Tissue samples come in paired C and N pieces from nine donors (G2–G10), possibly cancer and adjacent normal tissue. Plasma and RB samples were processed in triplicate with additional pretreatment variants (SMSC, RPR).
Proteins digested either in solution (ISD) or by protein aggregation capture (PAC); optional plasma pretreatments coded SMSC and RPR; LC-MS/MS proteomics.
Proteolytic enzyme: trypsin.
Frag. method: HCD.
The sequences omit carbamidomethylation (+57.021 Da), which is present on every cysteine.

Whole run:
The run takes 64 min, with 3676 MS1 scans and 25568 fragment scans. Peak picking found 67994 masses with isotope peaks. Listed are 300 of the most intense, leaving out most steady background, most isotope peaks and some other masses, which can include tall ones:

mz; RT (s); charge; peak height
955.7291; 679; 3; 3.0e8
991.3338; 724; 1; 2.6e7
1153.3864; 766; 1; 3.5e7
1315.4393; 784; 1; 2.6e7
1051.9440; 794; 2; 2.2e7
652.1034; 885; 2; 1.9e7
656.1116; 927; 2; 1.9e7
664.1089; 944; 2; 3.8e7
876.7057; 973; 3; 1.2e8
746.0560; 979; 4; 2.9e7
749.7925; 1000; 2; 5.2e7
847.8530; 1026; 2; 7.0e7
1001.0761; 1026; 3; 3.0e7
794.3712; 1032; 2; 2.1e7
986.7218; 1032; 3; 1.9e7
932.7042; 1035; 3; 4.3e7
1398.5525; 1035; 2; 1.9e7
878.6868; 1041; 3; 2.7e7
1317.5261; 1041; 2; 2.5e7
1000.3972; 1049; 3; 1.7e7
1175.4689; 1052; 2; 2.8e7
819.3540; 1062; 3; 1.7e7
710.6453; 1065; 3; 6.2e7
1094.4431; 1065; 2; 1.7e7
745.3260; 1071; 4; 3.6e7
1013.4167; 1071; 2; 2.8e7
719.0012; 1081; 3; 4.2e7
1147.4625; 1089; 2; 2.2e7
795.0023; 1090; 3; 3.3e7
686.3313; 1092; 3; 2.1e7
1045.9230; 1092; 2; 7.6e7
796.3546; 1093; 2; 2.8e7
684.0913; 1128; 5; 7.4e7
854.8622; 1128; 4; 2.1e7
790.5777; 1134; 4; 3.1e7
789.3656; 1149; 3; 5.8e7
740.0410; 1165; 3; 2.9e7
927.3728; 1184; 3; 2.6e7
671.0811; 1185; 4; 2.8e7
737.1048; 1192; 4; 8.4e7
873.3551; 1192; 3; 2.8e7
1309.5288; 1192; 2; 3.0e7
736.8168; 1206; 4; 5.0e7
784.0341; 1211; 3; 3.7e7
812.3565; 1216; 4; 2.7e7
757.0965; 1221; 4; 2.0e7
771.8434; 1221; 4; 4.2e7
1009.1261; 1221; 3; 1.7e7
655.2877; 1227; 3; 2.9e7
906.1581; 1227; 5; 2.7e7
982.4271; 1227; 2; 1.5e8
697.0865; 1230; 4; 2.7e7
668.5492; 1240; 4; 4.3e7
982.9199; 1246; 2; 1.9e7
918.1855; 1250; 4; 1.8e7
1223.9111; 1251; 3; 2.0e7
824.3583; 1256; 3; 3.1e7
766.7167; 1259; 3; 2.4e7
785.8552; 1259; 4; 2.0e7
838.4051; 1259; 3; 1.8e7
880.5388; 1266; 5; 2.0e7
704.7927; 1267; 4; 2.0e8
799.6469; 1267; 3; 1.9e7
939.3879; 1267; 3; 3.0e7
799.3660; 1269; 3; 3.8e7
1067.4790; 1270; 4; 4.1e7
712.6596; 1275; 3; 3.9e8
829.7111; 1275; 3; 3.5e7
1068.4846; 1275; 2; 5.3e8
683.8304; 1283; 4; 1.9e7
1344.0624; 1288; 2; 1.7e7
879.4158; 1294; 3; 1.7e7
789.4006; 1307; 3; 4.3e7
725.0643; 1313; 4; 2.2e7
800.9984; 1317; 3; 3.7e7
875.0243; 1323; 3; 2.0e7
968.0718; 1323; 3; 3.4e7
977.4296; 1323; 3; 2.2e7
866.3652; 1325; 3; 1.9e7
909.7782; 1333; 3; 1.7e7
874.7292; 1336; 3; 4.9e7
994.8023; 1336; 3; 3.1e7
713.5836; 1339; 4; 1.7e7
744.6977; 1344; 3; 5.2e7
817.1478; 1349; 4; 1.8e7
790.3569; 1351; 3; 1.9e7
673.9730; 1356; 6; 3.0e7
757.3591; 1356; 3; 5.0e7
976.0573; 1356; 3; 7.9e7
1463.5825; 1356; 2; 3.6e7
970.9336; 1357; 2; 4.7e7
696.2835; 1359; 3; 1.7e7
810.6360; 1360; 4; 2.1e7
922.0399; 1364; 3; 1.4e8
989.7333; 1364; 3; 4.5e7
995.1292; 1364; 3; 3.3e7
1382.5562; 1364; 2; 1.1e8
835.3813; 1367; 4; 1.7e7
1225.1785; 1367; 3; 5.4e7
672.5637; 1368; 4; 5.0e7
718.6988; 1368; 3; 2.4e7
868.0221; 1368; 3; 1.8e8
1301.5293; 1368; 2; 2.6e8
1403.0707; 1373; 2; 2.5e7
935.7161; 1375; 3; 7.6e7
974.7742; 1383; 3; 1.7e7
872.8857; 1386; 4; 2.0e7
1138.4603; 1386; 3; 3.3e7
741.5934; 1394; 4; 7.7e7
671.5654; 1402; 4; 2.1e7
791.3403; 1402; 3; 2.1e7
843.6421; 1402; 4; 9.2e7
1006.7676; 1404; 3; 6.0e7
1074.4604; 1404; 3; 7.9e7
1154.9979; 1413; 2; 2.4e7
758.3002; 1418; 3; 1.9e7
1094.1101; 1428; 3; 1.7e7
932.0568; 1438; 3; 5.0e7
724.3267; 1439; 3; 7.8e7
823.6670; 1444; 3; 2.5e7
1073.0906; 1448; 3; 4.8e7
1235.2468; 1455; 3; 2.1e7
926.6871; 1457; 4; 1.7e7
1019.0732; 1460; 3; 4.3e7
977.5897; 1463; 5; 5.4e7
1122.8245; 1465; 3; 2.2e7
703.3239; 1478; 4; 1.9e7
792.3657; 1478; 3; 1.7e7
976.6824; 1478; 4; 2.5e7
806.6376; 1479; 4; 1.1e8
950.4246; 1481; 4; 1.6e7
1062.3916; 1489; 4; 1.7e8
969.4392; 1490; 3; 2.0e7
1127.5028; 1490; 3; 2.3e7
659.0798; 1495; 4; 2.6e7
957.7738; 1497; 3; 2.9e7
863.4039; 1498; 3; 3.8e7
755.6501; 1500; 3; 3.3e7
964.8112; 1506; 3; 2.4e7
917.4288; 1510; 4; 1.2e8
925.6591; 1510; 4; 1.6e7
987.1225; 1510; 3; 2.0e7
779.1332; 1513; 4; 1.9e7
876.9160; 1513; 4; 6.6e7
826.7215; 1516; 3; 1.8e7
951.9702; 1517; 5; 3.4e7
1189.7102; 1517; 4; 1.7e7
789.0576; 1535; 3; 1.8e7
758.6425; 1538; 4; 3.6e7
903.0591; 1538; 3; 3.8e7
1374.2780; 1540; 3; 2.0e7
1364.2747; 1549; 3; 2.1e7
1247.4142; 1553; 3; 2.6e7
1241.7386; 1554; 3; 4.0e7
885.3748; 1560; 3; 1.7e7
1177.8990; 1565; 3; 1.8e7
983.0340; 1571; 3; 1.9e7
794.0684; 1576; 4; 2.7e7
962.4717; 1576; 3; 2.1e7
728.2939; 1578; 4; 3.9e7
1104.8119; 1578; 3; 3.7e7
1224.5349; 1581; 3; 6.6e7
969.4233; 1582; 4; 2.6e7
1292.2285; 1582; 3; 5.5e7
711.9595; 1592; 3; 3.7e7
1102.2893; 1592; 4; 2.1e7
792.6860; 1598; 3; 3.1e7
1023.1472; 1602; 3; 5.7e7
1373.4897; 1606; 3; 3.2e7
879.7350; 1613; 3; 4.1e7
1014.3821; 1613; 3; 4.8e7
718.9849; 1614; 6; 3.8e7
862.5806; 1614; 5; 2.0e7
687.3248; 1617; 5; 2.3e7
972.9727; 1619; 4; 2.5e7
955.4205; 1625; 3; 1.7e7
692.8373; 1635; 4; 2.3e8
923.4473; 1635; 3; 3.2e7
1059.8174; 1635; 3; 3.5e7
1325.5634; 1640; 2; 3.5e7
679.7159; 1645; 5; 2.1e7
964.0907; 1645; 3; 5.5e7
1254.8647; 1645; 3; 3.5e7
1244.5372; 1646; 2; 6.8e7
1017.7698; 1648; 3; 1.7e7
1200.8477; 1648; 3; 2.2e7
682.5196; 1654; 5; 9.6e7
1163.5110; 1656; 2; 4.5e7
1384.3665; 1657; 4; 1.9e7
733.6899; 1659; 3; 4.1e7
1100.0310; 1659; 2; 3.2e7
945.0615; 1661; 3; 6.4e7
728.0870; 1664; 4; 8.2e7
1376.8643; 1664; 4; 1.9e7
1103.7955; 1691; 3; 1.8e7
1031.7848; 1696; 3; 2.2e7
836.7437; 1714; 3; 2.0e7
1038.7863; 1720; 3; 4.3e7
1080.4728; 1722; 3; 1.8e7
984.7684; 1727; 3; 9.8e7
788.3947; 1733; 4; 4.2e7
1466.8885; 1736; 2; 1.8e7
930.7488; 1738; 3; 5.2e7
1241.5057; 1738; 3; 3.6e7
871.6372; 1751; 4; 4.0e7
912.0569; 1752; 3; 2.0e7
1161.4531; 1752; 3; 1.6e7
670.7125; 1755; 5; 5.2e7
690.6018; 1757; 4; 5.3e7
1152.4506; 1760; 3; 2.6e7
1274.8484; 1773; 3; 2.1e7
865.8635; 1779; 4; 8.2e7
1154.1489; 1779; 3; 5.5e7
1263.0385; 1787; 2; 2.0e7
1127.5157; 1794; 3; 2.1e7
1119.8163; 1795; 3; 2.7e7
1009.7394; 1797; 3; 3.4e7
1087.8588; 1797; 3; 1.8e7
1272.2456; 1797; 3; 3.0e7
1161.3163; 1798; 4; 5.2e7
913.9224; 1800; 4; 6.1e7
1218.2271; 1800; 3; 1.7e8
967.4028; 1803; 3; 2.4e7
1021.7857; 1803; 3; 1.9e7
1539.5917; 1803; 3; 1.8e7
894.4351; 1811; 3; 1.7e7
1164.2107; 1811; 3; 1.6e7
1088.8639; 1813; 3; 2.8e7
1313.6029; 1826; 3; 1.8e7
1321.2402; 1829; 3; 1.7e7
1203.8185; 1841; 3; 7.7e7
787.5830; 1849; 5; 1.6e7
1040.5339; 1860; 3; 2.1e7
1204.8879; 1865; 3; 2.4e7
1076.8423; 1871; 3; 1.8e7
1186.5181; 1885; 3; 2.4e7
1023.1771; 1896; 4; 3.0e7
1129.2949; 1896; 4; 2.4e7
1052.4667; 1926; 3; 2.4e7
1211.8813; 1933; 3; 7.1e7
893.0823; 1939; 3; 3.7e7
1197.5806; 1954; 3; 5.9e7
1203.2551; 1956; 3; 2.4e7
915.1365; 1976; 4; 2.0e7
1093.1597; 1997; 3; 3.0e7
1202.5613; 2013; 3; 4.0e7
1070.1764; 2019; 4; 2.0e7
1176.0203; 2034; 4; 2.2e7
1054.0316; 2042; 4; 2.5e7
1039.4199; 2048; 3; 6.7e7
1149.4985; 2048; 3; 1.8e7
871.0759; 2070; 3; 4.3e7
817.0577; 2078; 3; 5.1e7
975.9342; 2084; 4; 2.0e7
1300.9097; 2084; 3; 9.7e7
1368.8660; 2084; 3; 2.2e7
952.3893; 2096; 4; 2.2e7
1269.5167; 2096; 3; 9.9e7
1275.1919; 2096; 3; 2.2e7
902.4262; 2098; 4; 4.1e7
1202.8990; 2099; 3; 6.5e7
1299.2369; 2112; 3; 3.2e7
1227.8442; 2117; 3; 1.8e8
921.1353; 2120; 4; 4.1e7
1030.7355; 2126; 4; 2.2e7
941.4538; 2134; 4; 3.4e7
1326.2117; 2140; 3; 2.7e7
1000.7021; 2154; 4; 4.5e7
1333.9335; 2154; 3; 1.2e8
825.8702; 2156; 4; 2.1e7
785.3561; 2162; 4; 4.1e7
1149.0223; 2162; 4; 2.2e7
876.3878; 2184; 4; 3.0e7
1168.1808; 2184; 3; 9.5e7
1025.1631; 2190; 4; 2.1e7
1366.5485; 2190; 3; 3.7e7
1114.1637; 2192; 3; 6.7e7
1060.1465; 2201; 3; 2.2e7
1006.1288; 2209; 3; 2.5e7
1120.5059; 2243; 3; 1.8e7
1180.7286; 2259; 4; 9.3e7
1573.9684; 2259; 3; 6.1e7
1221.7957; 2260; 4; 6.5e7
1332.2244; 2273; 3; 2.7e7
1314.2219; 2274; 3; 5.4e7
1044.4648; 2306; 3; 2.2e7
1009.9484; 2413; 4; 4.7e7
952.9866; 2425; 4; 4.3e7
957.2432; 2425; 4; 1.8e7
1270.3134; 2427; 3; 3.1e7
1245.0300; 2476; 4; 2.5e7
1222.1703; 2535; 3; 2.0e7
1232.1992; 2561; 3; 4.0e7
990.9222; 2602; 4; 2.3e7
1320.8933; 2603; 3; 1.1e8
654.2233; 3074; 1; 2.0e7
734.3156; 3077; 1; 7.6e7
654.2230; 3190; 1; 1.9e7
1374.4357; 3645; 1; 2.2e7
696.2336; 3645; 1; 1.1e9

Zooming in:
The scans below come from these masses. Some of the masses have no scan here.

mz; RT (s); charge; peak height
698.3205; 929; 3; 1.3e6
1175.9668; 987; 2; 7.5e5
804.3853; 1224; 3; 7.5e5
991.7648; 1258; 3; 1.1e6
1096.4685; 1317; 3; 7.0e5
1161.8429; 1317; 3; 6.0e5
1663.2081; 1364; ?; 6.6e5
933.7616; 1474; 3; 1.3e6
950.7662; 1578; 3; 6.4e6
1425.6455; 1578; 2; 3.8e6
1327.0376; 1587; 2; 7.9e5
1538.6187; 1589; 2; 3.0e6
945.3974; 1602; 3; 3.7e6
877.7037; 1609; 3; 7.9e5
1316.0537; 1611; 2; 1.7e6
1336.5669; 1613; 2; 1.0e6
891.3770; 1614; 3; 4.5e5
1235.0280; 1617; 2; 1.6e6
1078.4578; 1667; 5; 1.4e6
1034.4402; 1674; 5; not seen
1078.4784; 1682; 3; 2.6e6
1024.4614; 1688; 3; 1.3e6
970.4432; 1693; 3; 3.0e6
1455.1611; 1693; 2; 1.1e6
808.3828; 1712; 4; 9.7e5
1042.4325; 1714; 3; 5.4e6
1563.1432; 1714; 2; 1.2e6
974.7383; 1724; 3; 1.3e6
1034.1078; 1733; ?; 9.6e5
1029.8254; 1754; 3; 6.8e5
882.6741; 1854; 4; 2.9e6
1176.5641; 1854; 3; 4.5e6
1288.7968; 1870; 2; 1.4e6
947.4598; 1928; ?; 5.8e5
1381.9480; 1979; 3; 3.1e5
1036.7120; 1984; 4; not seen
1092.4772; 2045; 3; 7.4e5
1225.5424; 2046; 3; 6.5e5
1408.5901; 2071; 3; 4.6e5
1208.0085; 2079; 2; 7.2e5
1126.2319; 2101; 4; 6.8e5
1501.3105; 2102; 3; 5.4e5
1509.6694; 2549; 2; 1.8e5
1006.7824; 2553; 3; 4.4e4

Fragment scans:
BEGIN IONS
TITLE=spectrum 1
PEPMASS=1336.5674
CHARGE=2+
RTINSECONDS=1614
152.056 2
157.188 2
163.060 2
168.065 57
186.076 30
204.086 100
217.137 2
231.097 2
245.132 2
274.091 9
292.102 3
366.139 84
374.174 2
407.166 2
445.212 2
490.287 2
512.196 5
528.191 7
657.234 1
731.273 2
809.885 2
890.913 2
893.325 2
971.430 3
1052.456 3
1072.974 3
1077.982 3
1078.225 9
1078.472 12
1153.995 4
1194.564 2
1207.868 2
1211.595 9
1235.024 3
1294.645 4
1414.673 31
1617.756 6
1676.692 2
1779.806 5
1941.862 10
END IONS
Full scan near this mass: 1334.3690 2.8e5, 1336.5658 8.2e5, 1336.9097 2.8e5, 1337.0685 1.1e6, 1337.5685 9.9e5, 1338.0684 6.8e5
Leading candidate: MLEAYNLTEK, glycosylated (about 1461 Da of glycan, composition uncertain)
Confidence: highly likely, 90%
Explained peaks: 168.065: oxonium HexNAc-2H2O; 186.076: oxonium HexNAc-H2O; 204.086: oxonium HexNAc; 217.137: a2; 231.097: int(TE); 245.132: b2; 366.139: oxonium HexHexNAc; 374.174: b3; 445.212: b4; 490.287: y4; 528.191: oxonium Hex2HexNAc; 971.430: Y4++; 1052.456: Y5++; 1211.595: Y0; 1414.673: Y1; 1617.756: Y2; 1779.806: Y3; 1941.862: Y4

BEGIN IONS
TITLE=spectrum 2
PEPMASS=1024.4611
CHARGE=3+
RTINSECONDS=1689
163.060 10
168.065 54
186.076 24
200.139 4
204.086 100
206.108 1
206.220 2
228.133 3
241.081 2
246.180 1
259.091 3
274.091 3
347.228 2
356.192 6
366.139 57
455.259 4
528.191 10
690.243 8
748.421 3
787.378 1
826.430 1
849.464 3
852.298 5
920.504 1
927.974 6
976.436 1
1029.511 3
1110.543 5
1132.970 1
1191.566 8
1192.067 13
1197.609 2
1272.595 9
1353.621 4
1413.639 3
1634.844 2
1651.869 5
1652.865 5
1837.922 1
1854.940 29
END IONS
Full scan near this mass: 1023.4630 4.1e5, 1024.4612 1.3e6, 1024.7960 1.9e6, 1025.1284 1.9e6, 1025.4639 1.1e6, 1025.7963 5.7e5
Leading candidate: NLQVYNATSNSLTVK plus an N-glycan near 1420 Da; its composition is open
Confidence: highly likely, 90%
Explained peaks: 168.065: oxonium HexNAc-2H2O; 186.076: oxonium HexNAc-H2O; 200.139: a2; 204.086: oxonium HexNAc; 228.133: b2; 246.180: y2; 347.228: y3; 356.192: b3; 366.139: oxonium HexHexNAc; 455.259: b4; 528.191: oxonium Hex2HexNAc; 748.421: y7; 826.430: Y0++; 849.464: y8; 920.504: y9; 927.974: Y1++; 1029.511: Y2++; 1110.543: Y3++; 1191.566: Y4++; 1192.067: Y4++ isotope; 1197.609: y11; 1272.595: Y5++; 1651.869: Y0; 1652.865: Y0 isotope; 1854.940: Y1

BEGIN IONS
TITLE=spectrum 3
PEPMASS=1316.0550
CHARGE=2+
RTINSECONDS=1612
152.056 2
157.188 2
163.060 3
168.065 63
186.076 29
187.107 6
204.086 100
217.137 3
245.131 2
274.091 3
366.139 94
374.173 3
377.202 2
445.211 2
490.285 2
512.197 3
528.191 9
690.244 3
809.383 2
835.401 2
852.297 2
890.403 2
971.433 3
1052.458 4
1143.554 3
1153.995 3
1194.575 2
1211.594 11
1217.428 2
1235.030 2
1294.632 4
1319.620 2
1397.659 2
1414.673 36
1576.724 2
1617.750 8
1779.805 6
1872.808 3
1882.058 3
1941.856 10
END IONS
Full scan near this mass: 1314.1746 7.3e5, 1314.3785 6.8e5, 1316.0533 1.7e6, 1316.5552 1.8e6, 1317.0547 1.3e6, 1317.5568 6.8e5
Leading candidate: MLEAYNLTEK carrying about 1420 Da of N-glycan of unsettled composition
Confidence: highly likely, 90%
Explained peaks: 168.065: oxonium HexNAc-2H2O; 186.076: oxonium HexNAc-H2O; 204.086: oxonium HexNAc; 217.137: a2; 245.131: b2; 366.139: oxonium HexHexNAc; 374.173: b3; 377.202: y3; 445.211: b4; 490.285: y4; 528.191: oxonium Hex2HexNAc; 809.383: Y2++; 835.401: b7; 890.403: Y3++; 971.433: Y4++; 1052.458: Y5++; 1211.594: Y0; 1414.673: Y1; 1617.750: Y2; 1779.805: Y3; 1941.856: Y4

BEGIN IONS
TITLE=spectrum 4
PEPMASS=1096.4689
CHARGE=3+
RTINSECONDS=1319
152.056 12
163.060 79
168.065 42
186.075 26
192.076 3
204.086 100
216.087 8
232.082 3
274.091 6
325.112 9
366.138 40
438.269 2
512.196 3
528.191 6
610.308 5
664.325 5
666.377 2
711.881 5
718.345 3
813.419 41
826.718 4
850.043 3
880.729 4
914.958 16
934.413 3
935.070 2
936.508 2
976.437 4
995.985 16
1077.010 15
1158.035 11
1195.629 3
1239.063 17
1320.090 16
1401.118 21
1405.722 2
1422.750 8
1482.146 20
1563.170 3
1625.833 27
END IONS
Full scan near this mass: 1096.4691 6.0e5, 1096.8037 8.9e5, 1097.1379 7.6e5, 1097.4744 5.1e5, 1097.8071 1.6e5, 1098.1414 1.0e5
Leading candidate: LNTSAGNVDIYKK plus an N-glycan near 1865 Da; its composition is open
Confidence: highly likely, 90%
Explained peaks: 168.065: oxonium HexNAc-2H2O; 186.075: oxonium HexNAc-H2O; 204.086: oxonium HexNAc; 366.138: oxonium HexHexNAc; 438.269: y3; 528.191: oxonium Hex2HexNAc; 610.308: Y2+++; 664.325: Y3+++; 666.377: y5; 711.881: Y0++; 718.345: Y4+++; 813.419: Y1++; 914.958: Y2++; 936.508: y8; 995.985: Y3++; 1077.010: Y4++; 1158.035: Y5++; 1195.629: y11; 1422.750: Y0; 1625.833: Y1

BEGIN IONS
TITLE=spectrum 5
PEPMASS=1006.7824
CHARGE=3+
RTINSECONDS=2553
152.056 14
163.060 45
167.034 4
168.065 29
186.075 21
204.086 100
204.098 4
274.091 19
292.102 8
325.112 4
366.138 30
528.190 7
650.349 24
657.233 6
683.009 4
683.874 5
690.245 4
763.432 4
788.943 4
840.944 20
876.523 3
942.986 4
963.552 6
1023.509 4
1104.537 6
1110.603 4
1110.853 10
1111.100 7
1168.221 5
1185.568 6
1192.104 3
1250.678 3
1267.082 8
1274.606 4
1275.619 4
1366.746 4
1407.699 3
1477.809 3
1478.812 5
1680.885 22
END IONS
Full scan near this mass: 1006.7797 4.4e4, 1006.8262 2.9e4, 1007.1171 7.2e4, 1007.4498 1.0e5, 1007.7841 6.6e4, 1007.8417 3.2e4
Leading candidate: LNWTSLLPASFTK plus an N-glycan near 1541 Da; its composition is open
Confidence: highly likely, 90%
Explained peaks: 168.065: oxonium HexNAc-2H2O; 186.075: oxonium HexNAc-H2O; 204.086: oxonium HexNAc; 366.138: oxonium HexHexNAc; 528.190: oxonium Hex2HexNAc; 650.349: y6; 763.432: y7; 840.944: Y1++; 876.523: y8; 963.552: y9; 1023.509: Y3++; 1104.537: Y4++; 1185.568: Y5++; 1250.678: y11; 1477.809: Y0; 1478.812: Y0 isotope; 1680.885: Y1

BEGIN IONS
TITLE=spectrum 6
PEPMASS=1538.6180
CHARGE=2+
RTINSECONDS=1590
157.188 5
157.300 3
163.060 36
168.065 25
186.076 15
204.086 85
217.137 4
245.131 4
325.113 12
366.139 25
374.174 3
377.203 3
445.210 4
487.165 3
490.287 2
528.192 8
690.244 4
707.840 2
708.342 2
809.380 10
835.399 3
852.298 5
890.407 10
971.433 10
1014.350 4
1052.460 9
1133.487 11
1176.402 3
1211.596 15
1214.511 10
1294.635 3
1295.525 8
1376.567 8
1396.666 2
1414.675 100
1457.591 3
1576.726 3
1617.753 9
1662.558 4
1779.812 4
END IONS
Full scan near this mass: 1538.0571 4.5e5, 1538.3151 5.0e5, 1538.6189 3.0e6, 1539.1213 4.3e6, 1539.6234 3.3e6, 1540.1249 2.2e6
Leading candidate: MLEAYN(HexNAc2Hex9)LTEK
Confidence: highly likely, 90%
Explained peaks: 168.065: oxonium HexNAc-2H2O; 186.076: oxonium HexNAc-H2O; 204.086: oxonium HexNAc; 217.137: a2; 245.131: b2; 366.139: oxonium HexHexNAc; 374.174: b3; 377.203: y3; 445.210: b4; 490.287: y4; 528.192: oxonium Hex2HexNAc; 707.840: Y1++; 708.342: Y1++ isotope; 809.380: Y2++; 835.399: b7; 890.407: Y3++; 971.433: Y4++; 1052.460: Y5++; 1211.596: Y0; 1414.675: Y1; 1617.753: Y2; 1779.812: Y3

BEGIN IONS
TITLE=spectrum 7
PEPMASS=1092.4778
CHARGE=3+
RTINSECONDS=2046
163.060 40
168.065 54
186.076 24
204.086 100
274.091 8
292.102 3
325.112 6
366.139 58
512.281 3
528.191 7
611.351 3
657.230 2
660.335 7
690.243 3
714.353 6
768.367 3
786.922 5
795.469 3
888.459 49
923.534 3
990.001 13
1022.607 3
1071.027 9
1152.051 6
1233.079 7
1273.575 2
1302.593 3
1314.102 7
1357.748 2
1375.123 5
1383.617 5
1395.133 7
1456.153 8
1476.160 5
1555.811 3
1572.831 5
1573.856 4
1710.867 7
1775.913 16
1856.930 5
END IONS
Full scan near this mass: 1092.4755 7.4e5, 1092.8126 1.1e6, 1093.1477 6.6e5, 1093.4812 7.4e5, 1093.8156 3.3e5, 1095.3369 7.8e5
Leading candidate: TNSTFVQALVEHVK, glycosylated (about 1703 Da of glycan, composition uncertain)
Confidence: highly likely, 90%
Explained peaks: 168.065: oxonium HexNAc-2H2O; 186.076: oxonium HexNAc-H2O; 204.086: oxonium HexNAc; 366.139: oxonium HexHexNAc; 512.281: y4; 528.191: oxonium Hex2HexNAc; 611.351: y5; 660.335: Y2+++; 714.353: Y3+++; 768.367: Y4+++; 786.922: Y0++; 795.469: y7; 888.459: Y1++; 923.534: y8; 990.001: Y2++; 1022.607: y9; 1071.027: Y3++; 1152.051: Y4++; 1233.079: Y5++; 1357.748: y12; 1572.831: Y0; 1775.913: Y1

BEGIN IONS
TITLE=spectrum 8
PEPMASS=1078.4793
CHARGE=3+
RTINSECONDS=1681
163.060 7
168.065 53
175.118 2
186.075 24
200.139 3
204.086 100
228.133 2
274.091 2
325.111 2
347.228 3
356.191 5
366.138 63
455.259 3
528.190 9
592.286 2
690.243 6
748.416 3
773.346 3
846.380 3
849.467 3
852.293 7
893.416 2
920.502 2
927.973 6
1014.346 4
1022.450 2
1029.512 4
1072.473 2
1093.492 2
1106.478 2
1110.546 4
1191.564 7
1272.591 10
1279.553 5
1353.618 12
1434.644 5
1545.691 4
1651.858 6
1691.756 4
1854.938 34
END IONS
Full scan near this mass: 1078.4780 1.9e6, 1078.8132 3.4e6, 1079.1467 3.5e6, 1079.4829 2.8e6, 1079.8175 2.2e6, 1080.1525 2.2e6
Leading candidate: NLQVYN(HexNAc3Hex6)ATSNSLTVK
Confidence: highly likely, 90%
Explained peaks: 168.065: oxonium HexNAc-2H2O; 186.075: oxonium HexNAc-H2O; 200.139: a2; 204.086: oxonium HexNAc; 228.133: b2; 347.228: y3; 356.191: b3; 366.138: oxonium HexHexNAc; 455.259: b4; 528.190: oxonium Hex2HexNAc; 748.416: y7; 849.467: y8; 920.502: y9; 927.973: Y1++; 1029.512: Y2++; 1110.546: Y3++; 1191.564: Y4++; 1272.591: Y5++; 1651.858: Y0; 1854.938: Y1

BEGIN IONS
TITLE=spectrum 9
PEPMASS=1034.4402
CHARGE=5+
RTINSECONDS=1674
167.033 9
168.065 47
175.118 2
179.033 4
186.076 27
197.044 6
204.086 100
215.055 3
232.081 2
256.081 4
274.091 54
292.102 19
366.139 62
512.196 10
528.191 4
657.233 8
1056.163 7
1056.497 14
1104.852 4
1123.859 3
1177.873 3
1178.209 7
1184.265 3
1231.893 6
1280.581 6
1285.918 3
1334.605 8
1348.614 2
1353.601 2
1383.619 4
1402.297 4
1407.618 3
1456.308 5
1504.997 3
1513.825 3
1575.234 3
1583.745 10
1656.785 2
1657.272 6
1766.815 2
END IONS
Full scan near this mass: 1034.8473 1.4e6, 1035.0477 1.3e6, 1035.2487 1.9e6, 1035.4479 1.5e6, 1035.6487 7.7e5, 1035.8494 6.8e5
Leading candidate: no peptide assigned

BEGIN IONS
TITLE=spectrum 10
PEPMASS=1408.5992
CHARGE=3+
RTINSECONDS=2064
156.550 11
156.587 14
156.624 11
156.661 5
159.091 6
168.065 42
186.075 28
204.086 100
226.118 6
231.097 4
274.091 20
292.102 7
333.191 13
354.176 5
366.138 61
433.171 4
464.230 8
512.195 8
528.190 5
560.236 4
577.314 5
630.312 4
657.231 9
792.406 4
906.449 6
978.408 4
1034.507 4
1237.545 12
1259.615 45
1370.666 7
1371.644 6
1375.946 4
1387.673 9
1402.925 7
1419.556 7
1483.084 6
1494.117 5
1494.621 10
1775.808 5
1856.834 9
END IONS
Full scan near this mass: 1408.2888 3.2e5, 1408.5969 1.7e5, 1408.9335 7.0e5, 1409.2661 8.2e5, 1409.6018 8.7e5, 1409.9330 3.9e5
Leading candidate: YGTELNQGDMKPPSYDS(ph)DEGNETEVQPQQNSQLMWK
Confidence: less likely, 30%
Other possibilities: YGTELNQGDMKPPS(ph)YDSDEGNETEVQPQQNSQLMWK - less likely, 25%; YGTELNQGDMKPPSYDSDEGNET(ph)EVQPQQNSQLMWK - less likely, 15%; YGTELNQGDMKPPSY(ph)DSDEGNETEVQPQQNSQLMWK - less likely, 15%
Explained peaks (first sequence): 159.091: imm(W); 333.191: y2; 354.176: int(QPQ); 433.171: b4-H2O; 464.230: y3; 560.236: int(PPSYD); 577.314: y4; 630.312: y10++; 792.406: y6; 906.449: y7; 978.408: b9; 1034.507: y8; 1237.545: b11; 1259.615: y10; 1375.946: precursor-H3PO4+++; 1387.673: y11; 1402.925: precursor-NH3+++; 1483.084: b26++; 1494.117: y25++; 1494.621: y25++ isotope

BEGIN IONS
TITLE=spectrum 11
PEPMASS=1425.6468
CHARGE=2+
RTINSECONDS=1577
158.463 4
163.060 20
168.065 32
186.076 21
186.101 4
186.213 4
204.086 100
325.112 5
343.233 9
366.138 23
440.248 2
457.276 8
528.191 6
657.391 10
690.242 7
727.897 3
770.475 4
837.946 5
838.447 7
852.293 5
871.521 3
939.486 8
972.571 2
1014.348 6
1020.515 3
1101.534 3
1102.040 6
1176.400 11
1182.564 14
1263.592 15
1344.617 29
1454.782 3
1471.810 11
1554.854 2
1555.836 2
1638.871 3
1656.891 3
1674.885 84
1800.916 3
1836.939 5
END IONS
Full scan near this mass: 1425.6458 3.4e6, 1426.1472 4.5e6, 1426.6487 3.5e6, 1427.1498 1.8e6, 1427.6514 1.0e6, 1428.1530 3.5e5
Leading candidate: LSQGN(HexNAc2Hex6)TTLSINPVK
Confidence: highly likely, 90%
Explained peaks: 168.065: oxonium HexNAc-2H2O; 186.076: oxonium HexNAc-H2O; 204.086: oxonium HexNAc; 343.233: y3; 366.138: oxonium HexHexNAc; 440.248: y4-NH3; 457.276: y4; 528.191: oxonium Hex2HexNAc; 657.391: y6; 770.475: y7; 837.946: Y1++; 838.447: Y1++ isotope; 871.521: y8; 939.486: Y2++; 972.571: y9; 1020.515: Y3++; 1101.534: Y4++; 1102.040: Y4++ isotope; 1182.564: Y5++; 1471.810: Y0; 1674.885: Y1

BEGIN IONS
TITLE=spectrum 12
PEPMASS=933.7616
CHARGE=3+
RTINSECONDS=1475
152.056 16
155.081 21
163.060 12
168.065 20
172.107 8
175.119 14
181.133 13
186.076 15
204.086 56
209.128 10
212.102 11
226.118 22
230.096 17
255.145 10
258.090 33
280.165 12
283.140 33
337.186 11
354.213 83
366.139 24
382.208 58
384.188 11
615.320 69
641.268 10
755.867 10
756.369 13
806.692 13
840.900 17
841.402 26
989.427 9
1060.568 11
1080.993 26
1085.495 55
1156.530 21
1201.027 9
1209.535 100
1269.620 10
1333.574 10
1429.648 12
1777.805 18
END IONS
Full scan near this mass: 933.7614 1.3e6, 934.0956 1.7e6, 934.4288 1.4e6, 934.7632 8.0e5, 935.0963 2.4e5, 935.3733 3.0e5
Leading candidate: GPAGVPCPSAQPNHCLAPGNSDGPNTAR
Confidence: highly likely, 90%
Explained peaks: 155.081: b2; 175.119: y1; 212.102: int(PN); 226.118: b3; 230.096: int(PC-CO); 255.145: a4; 258.090: int(PC); 283.140: b4; 354.213: a5; 382.208: b5; 384.188: int(PSAQ); 615.320: y6; 641.268: int(PCPSAQ); 1080.993: y21++; 1085.495: y11; 1156.530: y12; 1201.027: y23-NH3++; 1209.535: y23++; 1269.620: y13; 1429.648: y14; 1777.805: y17

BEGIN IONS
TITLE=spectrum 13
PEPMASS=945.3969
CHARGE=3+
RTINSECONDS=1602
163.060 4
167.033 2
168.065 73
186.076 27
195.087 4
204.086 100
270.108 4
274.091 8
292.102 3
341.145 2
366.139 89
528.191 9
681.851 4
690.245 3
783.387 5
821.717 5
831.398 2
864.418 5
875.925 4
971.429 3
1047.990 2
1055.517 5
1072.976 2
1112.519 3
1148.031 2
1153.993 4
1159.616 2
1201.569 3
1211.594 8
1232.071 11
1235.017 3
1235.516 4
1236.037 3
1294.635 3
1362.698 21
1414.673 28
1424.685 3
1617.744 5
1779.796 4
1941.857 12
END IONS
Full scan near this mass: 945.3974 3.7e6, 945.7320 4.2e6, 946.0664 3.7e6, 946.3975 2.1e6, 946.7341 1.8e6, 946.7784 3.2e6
Leading candidate: unknown

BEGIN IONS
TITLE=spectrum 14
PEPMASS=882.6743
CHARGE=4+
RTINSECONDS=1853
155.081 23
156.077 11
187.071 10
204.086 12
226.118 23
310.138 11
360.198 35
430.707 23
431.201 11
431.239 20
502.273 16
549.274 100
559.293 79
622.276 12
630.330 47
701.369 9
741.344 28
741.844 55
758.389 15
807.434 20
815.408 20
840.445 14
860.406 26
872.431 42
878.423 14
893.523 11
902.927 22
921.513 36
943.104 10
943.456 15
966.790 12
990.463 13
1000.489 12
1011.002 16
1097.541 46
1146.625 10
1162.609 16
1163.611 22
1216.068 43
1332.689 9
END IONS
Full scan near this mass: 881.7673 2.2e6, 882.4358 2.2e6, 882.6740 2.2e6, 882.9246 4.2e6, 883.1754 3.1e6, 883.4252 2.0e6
Leading candidate: ESPRPLQLPGAEGPAISDGEEGGGEPGAGGGAAGAAGAGR
Confidence: highly likely, 90%
Explained peaks: 155.081: int(PG); 187.071: int(EG); 226.118: int(PGA); 360.198: y4; 431.239: y5; 502.273: y6; 549.274: y15++; 559.293: y7; 630.330: y8; 701.369: y9; 758.389: y10; 807.434: b16++; 815.408: y11; 872.431: y12; 878.423: precursor-NH3++++; 893.523: a8; 921.513: b8; 1000.489: y14; 1097.541: y15; 1146.625: b11; 1216.068: b25++; 1332.689: b13

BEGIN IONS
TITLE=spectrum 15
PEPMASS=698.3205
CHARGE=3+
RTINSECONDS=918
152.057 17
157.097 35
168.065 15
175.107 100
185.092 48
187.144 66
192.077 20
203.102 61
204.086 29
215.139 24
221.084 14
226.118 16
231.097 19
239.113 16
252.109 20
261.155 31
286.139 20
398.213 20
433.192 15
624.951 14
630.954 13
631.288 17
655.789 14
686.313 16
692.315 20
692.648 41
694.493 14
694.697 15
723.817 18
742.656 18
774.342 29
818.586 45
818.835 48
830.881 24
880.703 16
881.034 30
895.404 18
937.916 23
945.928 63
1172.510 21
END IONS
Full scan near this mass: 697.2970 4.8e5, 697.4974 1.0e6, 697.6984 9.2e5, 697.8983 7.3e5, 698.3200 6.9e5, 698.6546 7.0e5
Leading candidate: TTTEITHHGTCQDVNHNK
Confidence: highly likely, 90%
Explained peaks: 175.107: a2; 185.092: b2-H2O; 187.144: int(IT-CO); 203.102: b2; 215.139: int(IT); 231.097: int(TE); 239.113: int(TH); 252.109: int(NH); 261.155: y2; 286.139: b3-H2O; 398.213: y3; 433.192: b4; 630.954: y16+++; 631.288: y16+++ isotope; 692.315: precursor-H2O+++; 692.648: precursor-NH3+++; 723.817: y12++; 774.342: y13++; 830.881: y14++; 895.404: y15++; 945.928: y16++; 1172.510: y10

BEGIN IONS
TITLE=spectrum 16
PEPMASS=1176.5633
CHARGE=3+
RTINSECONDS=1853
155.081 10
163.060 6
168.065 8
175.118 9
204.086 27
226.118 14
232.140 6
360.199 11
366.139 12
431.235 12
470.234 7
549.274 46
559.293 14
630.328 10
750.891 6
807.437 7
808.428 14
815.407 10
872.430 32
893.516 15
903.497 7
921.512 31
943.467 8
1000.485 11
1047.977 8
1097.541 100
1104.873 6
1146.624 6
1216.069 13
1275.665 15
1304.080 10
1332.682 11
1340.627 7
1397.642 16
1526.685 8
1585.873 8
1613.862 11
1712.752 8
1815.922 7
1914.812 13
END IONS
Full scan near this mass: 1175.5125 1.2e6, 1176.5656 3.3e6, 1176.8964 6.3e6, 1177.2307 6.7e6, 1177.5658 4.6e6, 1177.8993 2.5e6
The same neutral mass as scan 14, at another charge and at about the same time. Shared peaks include scan 14's y5, y7, y8, y11, y12, y14, y15 and y15++.
Leading candidate: ESPRPLQLPGAEGPAISDGEEGGGEPGAGGGAAGAAGAGR
Confidence: almost certain, 99%
Explained peaks: 155.081: int(PG); 175.118: y1; 226.118: int(PGA); 232.140: y2; 360.199: y4; 431.235: y5; 470.234: b4; 549.274: y15++; 559.293: y7; 630.328: y8; 750.891: b15++; 807.437: b16++; 808.428: b7; 815.407: y11; 872.430: y12; 893.516: a8; 903.497: b8-H2O; 921.512: b8; 943.467: y13; 1000.485: y14; 1097.541: y15; 1146.624: b11; 1216.069: b25++; 1275.665: b12; 1304.080: y32++; 1332.682: b13; 1340.627: y18; 1397.642: y19; 1526.685: y20; 1585.873: a16; 1613.862: b16; 1712.752: y22; 1815.922: b18; 1914.812: y24

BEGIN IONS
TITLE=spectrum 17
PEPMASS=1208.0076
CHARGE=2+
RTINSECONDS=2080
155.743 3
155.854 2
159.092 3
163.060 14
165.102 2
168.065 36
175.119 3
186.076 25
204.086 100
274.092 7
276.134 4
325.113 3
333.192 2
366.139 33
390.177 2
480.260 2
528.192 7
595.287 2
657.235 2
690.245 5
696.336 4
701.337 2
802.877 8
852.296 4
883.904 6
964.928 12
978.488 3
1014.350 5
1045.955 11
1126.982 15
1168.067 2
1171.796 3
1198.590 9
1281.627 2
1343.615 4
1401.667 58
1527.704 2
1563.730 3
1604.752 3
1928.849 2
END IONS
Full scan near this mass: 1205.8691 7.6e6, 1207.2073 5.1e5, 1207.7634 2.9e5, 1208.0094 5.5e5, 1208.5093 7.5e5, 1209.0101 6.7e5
Leading candidate: FQNITDFWK carrying about 1216 Da of N-glycan of unsettled composition
Confidence: highly likely, 90%
Explained peaks: 159.092: imm(W); 168.065: oxonium HexNAc-2H2O; 186.076: oxonium HexNAc-H2O; 204.086: oxonium HexNAc; 276.134: b2; 333.192: y2; 366.139: oxonium HexHexNAc; 390.177: b3; 480.260: y3; 528.192: oxonium Hex2HexNAc; 595.287: y4; 696.336: y5; 802.877: Y2++; 883.904: Y3++; 964.928: Y4++; 1045.955: Y5++; 1198.590: Y0; 1401.667: Y1; 1604.752: Y2; 1928.849: Y4

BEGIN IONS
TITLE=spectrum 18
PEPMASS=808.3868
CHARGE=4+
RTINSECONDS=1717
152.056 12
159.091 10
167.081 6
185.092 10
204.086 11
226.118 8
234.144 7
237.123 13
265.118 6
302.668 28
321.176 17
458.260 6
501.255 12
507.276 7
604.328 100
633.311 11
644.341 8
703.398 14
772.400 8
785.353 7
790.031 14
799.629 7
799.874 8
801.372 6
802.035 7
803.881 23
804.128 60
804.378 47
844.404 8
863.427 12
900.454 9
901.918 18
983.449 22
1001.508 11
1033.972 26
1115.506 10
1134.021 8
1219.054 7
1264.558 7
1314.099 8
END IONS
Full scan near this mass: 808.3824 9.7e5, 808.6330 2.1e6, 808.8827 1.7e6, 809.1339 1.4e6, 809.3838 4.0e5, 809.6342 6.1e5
Leading candidate: KVTEWQQTYTYDSGIHSGANTCVPSVSSK
Confidence: highly likely, 90%
Explained peaks: 159.091: imm(W); 167.081: int(PS-H2O); 185.092: int(PS); 234.144: y2; 237.123: int(TY-CO); 265.118: int(TY); 302.668: y6++; 321.176: y3; 458.260: b4; 501.255: b8++; 507.276: y5; 604.328: y6; 633.311: b10++; 644.341: b5; 703.398: y7; 772.400: b6; 790.031: b21+++; 803.881: precursor-H2O++++; 804.128: precursor-NH3++++; 804.378: precursor-NH3++++ isotope; 844.404: y17++; 863.427: y8; 900.454: b7; 901.918: y18++; 983.449: y19++; 1001.508: b8; 1033.972: y20++; 1115.506: y21++; 1134.021: b20++; 1264.558: b22++; 1314.099: b23++

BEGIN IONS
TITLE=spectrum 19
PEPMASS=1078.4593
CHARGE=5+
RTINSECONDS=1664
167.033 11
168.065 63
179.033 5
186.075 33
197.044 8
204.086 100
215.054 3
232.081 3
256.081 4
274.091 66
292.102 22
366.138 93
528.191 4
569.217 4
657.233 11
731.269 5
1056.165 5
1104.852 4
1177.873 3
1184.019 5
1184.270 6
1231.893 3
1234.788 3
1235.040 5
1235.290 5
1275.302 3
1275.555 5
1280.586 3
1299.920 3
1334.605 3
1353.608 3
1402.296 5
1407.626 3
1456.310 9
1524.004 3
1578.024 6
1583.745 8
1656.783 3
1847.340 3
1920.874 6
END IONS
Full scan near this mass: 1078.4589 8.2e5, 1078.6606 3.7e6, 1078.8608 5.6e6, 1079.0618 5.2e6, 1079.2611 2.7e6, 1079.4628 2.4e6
Leading candidate: not identified

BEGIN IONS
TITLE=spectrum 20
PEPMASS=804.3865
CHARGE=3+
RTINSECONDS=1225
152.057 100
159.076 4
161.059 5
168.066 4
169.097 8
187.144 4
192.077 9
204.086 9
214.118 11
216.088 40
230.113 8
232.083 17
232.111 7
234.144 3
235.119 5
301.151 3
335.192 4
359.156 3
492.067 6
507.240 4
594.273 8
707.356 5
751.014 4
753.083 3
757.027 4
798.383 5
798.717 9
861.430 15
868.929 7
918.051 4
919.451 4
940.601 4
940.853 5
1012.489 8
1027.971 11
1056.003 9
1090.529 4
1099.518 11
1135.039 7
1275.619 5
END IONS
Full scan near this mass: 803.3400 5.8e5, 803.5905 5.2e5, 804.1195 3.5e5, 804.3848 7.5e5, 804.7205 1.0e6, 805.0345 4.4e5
Leading candidate: AAASSGETPHQVGQTQGPISGDTSK
Confidence: almost certain, 99%
Explained peaks: 214.118: b3; 230.113: int(AAS); 234.144: y2; 301.151: b4; 335.192: y3; 507.240: y5; 594.273: y6; 707.356: y7; 757.027: y23+++; 798.383: precursor-H2O+++; 798.717: precursor-NH3+++; 861.430: y9; 868.929: y17++; 919.451: y18++; 1012.489: y20++; 1056.003: y21++; 1090.529: y11; 1099.518: y22++; 1135.039: y23++; 1275.619: y13

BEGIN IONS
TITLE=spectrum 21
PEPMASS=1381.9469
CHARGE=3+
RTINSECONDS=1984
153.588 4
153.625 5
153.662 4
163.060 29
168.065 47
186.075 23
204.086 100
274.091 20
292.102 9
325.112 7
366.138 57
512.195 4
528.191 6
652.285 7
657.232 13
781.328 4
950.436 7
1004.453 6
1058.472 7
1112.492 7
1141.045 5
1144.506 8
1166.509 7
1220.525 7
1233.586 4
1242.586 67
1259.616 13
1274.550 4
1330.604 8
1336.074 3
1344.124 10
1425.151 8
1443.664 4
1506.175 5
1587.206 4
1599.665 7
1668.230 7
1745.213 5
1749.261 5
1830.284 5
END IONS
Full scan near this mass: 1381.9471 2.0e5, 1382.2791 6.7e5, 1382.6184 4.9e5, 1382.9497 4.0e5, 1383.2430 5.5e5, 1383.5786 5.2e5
Leading candidate: YGTELNQGDMKPPSYDSDEGNETEVQPQQNSQLMWK
Confidence: about even, 60%
Explained peaks: 1220.525: b11-NH3; 1242.586: y10-NH3; 1259.616: y10; 1668.230: b30-NH3++

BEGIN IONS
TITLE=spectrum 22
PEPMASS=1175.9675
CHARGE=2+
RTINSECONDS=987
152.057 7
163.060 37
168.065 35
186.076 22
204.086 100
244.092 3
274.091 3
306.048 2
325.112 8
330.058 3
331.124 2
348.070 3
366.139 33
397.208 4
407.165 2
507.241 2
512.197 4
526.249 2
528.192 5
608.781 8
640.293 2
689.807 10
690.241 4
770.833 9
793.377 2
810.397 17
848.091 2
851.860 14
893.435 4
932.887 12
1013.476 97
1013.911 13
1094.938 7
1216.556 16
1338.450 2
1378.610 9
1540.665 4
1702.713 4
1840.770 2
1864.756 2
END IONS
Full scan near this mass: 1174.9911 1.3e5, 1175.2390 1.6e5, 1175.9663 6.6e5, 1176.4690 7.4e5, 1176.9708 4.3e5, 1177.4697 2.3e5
Leading candidate: GINESYK carrying about 1541 Da of N-glycan of unsettled composition
Confidence: highly likely, 90%
Explained peaks: 168.065: oxonium HexNAc-2H2O; 186.076: oxonium HexNAc-H2O; 204.086: oxonium HexNAc; 244.092: int(NE); 331.124: int(NES); 366.139: oxonium HexHexNAc; 397.208: y3; 507.241: Y1++; 526.249: y4; 528.192: oxonium Hex2HexNAc; 608.781: Y2++; 640.293: y5; 689.807: Y3++; 770.833: Y4++; 810.397: Y0; 851.860: Y5++; 1013.476: Y1; 1216.556: Y2; 1378.610: Y3; 1540.665: Y4; 1702.713: Y5

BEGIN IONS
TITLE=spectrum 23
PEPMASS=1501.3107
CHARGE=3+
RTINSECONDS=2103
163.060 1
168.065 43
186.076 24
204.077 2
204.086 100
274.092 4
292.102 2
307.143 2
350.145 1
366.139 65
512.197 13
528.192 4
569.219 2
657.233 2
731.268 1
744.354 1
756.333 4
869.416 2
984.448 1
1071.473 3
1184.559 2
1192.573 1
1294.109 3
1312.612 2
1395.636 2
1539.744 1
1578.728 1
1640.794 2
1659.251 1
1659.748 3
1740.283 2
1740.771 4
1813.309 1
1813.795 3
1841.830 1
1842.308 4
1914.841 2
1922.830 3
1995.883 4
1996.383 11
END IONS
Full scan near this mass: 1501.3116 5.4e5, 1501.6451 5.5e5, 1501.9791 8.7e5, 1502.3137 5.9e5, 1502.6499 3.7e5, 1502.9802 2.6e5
Leading candidate: SGDASINVTNLQLSDIGTYQCK plus an N-glycan near 2118 Da; its composition is open
Confidence: highly likely, 90%
Explained peaks: 168.065: oxonium HexNAc-2H2O; 186.076: oxonium HexNAc-H2O; 204.086: oxonium HexNAc; 307.143: y2; 366.139: oxonium HexHexNAc; 512.197: oxonium HexHexNAcFuc; 528.192: oxonium Hex2HexNAc; 744.354: b8; 756.333: y6; 869.416: y7; 984.448: y8; 1071.473: y9; 1184.559: y10; 1192.573: Y0++; 1294.109: Y1++; 1312.612: y11; 1539.744: y13; 1640.794: y14

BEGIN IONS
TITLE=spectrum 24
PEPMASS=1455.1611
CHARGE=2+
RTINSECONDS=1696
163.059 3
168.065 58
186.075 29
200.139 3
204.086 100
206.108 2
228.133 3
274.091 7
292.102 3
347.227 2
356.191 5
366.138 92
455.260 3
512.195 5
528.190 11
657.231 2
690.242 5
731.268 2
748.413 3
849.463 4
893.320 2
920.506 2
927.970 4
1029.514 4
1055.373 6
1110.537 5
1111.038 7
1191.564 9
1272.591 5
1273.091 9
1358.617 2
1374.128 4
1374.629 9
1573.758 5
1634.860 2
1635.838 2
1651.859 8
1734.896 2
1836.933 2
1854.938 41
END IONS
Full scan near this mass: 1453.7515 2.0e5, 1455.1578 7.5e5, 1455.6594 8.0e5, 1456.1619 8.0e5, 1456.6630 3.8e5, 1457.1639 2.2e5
Leading candidate: NLQVYNATSNSLTVK carrying about 1257 Da of N-glycan of unsettled composition
Confidence: highly likely, 90%
Explained peaks: 168.065: oxonium HexNAc-2H2O; 186.075: oxonium HexNAc-H2O; 200.139: a2; 204.086: oxonium HexNAc; 228.133: b2; 347.227: y3; 356.191: b3; 366.138: oxonium HexHexNAc; 455.260: b4; 528.190: oxonium Hex2HexNAc; 748.413: y7; 849.463: y8; 920.506: y9; 927.970: Y1++; 1029.514: Y2++; 1110.537: Y3++; 1111.038: Y3++ isotope; 1191.564: Y4++; 1272.591: Y5++; 1273.091: Y5++ isotope; 1651.859: Y0; 1854.938: Y1

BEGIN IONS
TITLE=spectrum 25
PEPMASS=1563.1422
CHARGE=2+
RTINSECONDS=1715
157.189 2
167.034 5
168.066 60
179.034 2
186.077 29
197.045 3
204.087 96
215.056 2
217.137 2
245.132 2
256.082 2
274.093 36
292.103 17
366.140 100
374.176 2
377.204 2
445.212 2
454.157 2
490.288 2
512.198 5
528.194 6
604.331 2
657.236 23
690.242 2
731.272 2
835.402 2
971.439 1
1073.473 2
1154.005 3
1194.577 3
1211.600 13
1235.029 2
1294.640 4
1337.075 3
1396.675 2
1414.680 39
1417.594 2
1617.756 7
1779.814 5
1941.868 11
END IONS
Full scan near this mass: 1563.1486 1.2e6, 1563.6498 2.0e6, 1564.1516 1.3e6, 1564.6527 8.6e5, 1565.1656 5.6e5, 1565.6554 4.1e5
Leading candidate: MLEAYNLTEK plus an N-glycan near 1914 Da; its composition is open
Confidence: highly likely, 90%
Explained peaks: 168.066: oxonium HexNAc-2H2O; 186.077: oxonium HexNAc-H2O; 204.087: oxonium HexNAc; 217.137: a2; 245.132: b2; 274.093: oxonium NeuAc-H2O; 292.103: oxonium NeuAc; 366.140: oxonium HexHexNAc; 374.176: b3; 377.204: y3; 445.212: b4; 490.288: y4; 528.194: oxonium Hex2HexNAc; 604.331: y5; 657.236: oxonium HexHexNAcNeuAc; 835.402: b7; 971.439: Y4++; 1211.600: Y0; 1414.680: Y1; 1617.756: Y2; 1779.814: Y3; 1941.868: Y4

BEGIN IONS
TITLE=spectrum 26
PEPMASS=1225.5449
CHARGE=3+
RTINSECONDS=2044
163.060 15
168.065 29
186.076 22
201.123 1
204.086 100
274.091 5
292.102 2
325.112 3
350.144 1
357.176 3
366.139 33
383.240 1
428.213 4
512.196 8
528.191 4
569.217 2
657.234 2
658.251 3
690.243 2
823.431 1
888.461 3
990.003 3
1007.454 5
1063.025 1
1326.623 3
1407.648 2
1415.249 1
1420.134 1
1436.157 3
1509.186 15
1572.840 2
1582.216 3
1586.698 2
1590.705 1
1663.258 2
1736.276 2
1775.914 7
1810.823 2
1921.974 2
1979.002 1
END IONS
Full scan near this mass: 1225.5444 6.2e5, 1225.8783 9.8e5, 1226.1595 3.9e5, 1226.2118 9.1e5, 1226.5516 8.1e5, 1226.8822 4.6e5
Leading candidate: unidentified

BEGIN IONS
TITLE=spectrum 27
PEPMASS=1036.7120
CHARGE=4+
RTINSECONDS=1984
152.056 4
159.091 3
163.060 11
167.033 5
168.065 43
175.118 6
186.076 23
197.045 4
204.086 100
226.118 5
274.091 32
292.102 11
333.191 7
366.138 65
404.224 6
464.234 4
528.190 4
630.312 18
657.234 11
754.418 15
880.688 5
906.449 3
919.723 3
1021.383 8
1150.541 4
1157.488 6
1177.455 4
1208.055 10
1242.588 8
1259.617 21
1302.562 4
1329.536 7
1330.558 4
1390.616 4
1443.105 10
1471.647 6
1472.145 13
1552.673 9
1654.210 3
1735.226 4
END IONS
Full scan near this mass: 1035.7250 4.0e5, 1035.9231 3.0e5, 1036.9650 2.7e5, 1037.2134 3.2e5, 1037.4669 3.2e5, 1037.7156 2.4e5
Leading candidate: YGTELNQGDMKPPSYDSDEGNETEVQPQQNSQLMWK
Confidence: about even, 60%
Explained peaks: 159.091: imm(W); 333.191: y2; 464.234: y3; 630.312: y10++; 906.449: y7; 1242.588: y10-NH3; 1259.617: y10; 1329.536: b24++; 1443.105: b26++

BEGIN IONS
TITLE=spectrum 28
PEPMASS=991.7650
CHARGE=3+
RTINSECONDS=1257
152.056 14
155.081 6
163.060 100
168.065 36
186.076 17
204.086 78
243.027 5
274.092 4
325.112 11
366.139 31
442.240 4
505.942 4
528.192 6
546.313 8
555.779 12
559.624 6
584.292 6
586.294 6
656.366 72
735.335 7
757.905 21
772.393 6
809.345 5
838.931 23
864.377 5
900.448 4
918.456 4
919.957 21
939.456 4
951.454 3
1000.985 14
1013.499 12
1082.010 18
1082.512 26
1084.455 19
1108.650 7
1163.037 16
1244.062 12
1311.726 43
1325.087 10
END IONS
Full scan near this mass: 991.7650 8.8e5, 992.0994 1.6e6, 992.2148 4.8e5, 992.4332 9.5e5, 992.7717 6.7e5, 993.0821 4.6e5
Leading candidate: not identified

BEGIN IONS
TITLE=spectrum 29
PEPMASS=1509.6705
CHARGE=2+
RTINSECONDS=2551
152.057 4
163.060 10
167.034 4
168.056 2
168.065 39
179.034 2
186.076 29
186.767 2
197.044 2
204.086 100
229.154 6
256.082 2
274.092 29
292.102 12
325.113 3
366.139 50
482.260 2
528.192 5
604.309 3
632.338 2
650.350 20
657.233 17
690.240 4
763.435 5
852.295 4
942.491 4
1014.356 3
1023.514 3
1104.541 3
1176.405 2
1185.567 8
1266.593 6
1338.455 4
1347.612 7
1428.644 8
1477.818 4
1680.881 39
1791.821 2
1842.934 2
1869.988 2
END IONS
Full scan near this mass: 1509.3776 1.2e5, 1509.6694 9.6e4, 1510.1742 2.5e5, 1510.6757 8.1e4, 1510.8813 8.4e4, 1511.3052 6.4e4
Leading candidate: LNWTSLLPASFTK plus an N-glycan near 1541 Da; its composition is open
Confidence: highly likely, 90%
Explained peaks: 168.065: oxonium HexNAc-2H2O; 186.076: oxonium HexNAc-H2O; 204.086: oxonium HexNAc; 366.139: oxonium HexHexNAc; 482.260: y4; 528.192: oxonium Hex2HexNAc; 632.338: y6-H2O; 650.350: y6; 763.435: y7; 942.491: Y2++; 1023.514: Y3++; 1104.541: Y4++; 1185.567: Y5++; 1477.818: Y0; 1680.881: Y1

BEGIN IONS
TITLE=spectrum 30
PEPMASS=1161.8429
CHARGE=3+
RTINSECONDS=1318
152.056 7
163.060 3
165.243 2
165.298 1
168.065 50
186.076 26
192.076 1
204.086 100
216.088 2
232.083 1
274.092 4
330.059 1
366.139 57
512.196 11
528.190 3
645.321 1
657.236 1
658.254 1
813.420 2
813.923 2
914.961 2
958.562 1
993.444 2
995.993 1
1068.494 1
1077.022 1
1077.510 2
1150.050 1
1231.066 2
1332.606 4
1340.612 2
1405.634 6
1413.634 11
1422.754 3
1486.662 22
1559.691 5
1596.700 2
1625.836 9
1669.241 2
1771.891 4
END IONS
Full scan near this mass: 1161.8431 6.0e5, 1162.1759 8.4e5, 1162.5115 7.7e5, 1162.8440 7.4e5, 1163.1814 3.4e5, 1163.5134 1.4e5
Leading candidate: unassigned

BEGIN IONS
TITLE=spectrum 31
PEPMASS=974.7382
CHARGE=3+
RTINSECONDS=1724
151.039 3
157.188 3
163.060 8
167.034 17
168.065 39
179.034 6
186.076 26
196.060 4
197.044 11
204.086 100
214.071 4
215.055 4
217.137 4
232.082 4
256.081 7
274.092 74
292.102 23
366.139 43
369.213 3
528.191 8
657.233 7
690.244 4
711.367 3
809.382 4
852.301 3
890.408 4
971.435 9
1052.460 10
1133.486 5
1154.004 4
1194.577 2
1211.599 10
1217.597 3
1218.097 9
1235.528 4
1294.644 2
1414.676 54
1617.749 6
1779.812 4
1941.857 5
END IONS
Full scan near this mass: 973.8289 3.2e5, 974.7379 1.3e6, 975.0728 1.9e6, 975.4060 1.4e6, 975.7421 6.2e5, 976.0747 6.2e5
Leading candidate: unknown

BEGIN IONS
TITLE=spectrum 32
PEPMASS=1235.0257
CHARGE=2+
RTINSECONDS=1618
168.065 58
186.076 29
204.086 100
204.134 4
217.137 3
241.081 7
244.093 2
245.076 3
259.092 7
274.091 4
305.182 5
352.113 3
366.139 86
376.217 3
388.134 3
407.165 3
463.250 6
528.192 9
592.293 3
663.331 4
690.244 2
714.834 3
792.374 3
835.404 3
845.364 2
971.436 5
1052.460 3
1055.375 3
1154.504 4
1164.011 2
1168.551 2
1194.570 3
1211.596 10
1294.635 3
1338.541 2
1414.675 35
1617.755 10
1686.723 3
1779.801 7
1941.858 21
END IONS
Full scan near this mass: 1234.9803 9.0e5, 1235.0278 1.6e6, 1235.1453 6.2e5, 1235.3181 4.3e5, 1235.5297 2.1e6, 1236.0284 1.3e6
Leading candidate: no confident match

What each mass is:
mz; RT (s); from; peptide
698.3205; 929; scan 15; TTTEITHHGTCQDVNHNK
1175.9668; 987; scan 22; GINESYK, glycosylated (about 1541 Da of glycan, composition uncertain)
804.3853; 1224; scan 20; AAASSGETPHQVGQTQGPISGDTSK
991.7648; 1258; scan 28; not assigned
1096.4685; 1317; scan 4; LNTSAGNVDIYKK with an N-glycan of about 1865 Da, composition not settled
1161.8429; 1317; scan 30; not assigned
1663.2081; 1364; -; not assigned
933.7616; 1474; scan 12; GPAGVPCPSAQPNHCLAPGNSDGPNTAR
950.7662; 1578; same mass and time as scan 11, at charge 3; LSQGN(HexNAc2Hex6)TTLSINPVK
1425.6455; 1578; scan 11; LSQGN(HexNAc2Hex6)TTLSINPVK
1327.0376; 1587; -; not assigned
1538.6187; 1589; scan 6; MLEAYN(HexNAc2Hex9)LTEK
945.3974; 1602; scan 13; not assigned
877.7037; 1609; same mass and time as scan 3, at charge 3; MLEAYNLTEK carrying about 1420 Da of N-glycan of unsettled composition
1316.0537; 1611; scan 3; MLEAYNLTEK plus an N-glycan near 1420 Da; its composition is open
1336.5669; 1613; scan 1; MLEAYNLTEK, glycosylated (about 1461 Da of glycan, composition uncertain)
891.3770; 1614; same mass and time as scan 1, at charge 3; MLEAYNLTEK, glycosylated (about 1461 Da of glycan, composition uncertain)
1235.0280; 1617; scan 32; not assigned
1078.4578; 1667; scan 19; not assigned
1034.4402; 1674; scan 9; not assigned
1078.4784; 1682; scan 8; NLQVYN(HexNAc3Hex6)ATSNSLTVK
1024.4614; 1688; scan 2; NLQVYNATSNSLTVK with an N-glycan of about 1420 Da, composition not settled
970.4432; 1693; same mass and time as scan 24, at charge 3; NLQVYNATSNSLTVK plus an N-glycan near 1257 Da; its composition is open
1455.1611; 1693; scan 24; NLQVYNATSNSLTVK plus an N-glycan near 1257 Da; its composition is open
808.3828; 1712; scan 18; KVTEWQQTYTYDSGIHSGANTCVPSVSSK
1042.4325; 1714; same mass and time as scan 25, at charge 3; MLEAYNLTEK carrying about 1914 Da of N-glycan of unsettled composition
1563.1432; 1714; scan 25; MLEAYNLTEK plus an N-glycan near 1914 Da; its composition is open
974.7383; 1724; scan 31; not assigned
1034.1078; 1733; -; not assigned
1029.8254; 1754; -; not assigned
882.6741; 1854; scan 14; ESPRPLQLPGAEGPAISDGEEGGGEPGAGGGAAGAAGAGR
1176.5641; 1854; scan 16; ESPRPLQLPGAEGPAISDGEEGGGEPGAGGGAAGAAGAGR
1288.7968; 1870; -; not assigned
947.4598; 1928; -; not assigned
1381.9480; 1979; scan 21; YGTELNQGDMKPPSYDSDEGNETEVQPQQNSQLMWK (uncertain)
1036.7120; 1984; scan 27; YGTELNQGDMKPPSYDSDEGNETEVQPQQNSQLMWK (uncertain)
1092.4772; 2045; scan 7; TNSTFVQALVEHVK with an N-glycan of about 1703 Da, composition not settled
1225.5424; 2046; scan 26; not assigned
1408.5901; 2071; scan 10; YGTELNQGDMKPPSYDS(ph)DEGNETEVQPQQNSQLMWK (site uncertain)
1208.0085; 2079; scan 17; FQNITDFWK, glycosylated (about 1216 Da of glycan, composition uncertain)
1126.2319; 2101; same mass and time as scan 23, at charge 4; SGDASINVTNLQLSDIGTYQCK, glycosylated (about 2118 Da of glycan, composition uncertain)
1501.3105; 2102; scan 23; SGDASINVTNLQLSDIGTYQCK, glycosylated (about 2118 Da of glycan, composition uncertain)
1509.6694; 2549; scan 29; LNWTSLLPASFTK carrying about 1541 Da of N-glycan of unsettled composition
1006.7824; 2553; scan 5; LNWTSLLPASFTK, glycosylated (about 1541 Da of glycan, composition uncertain)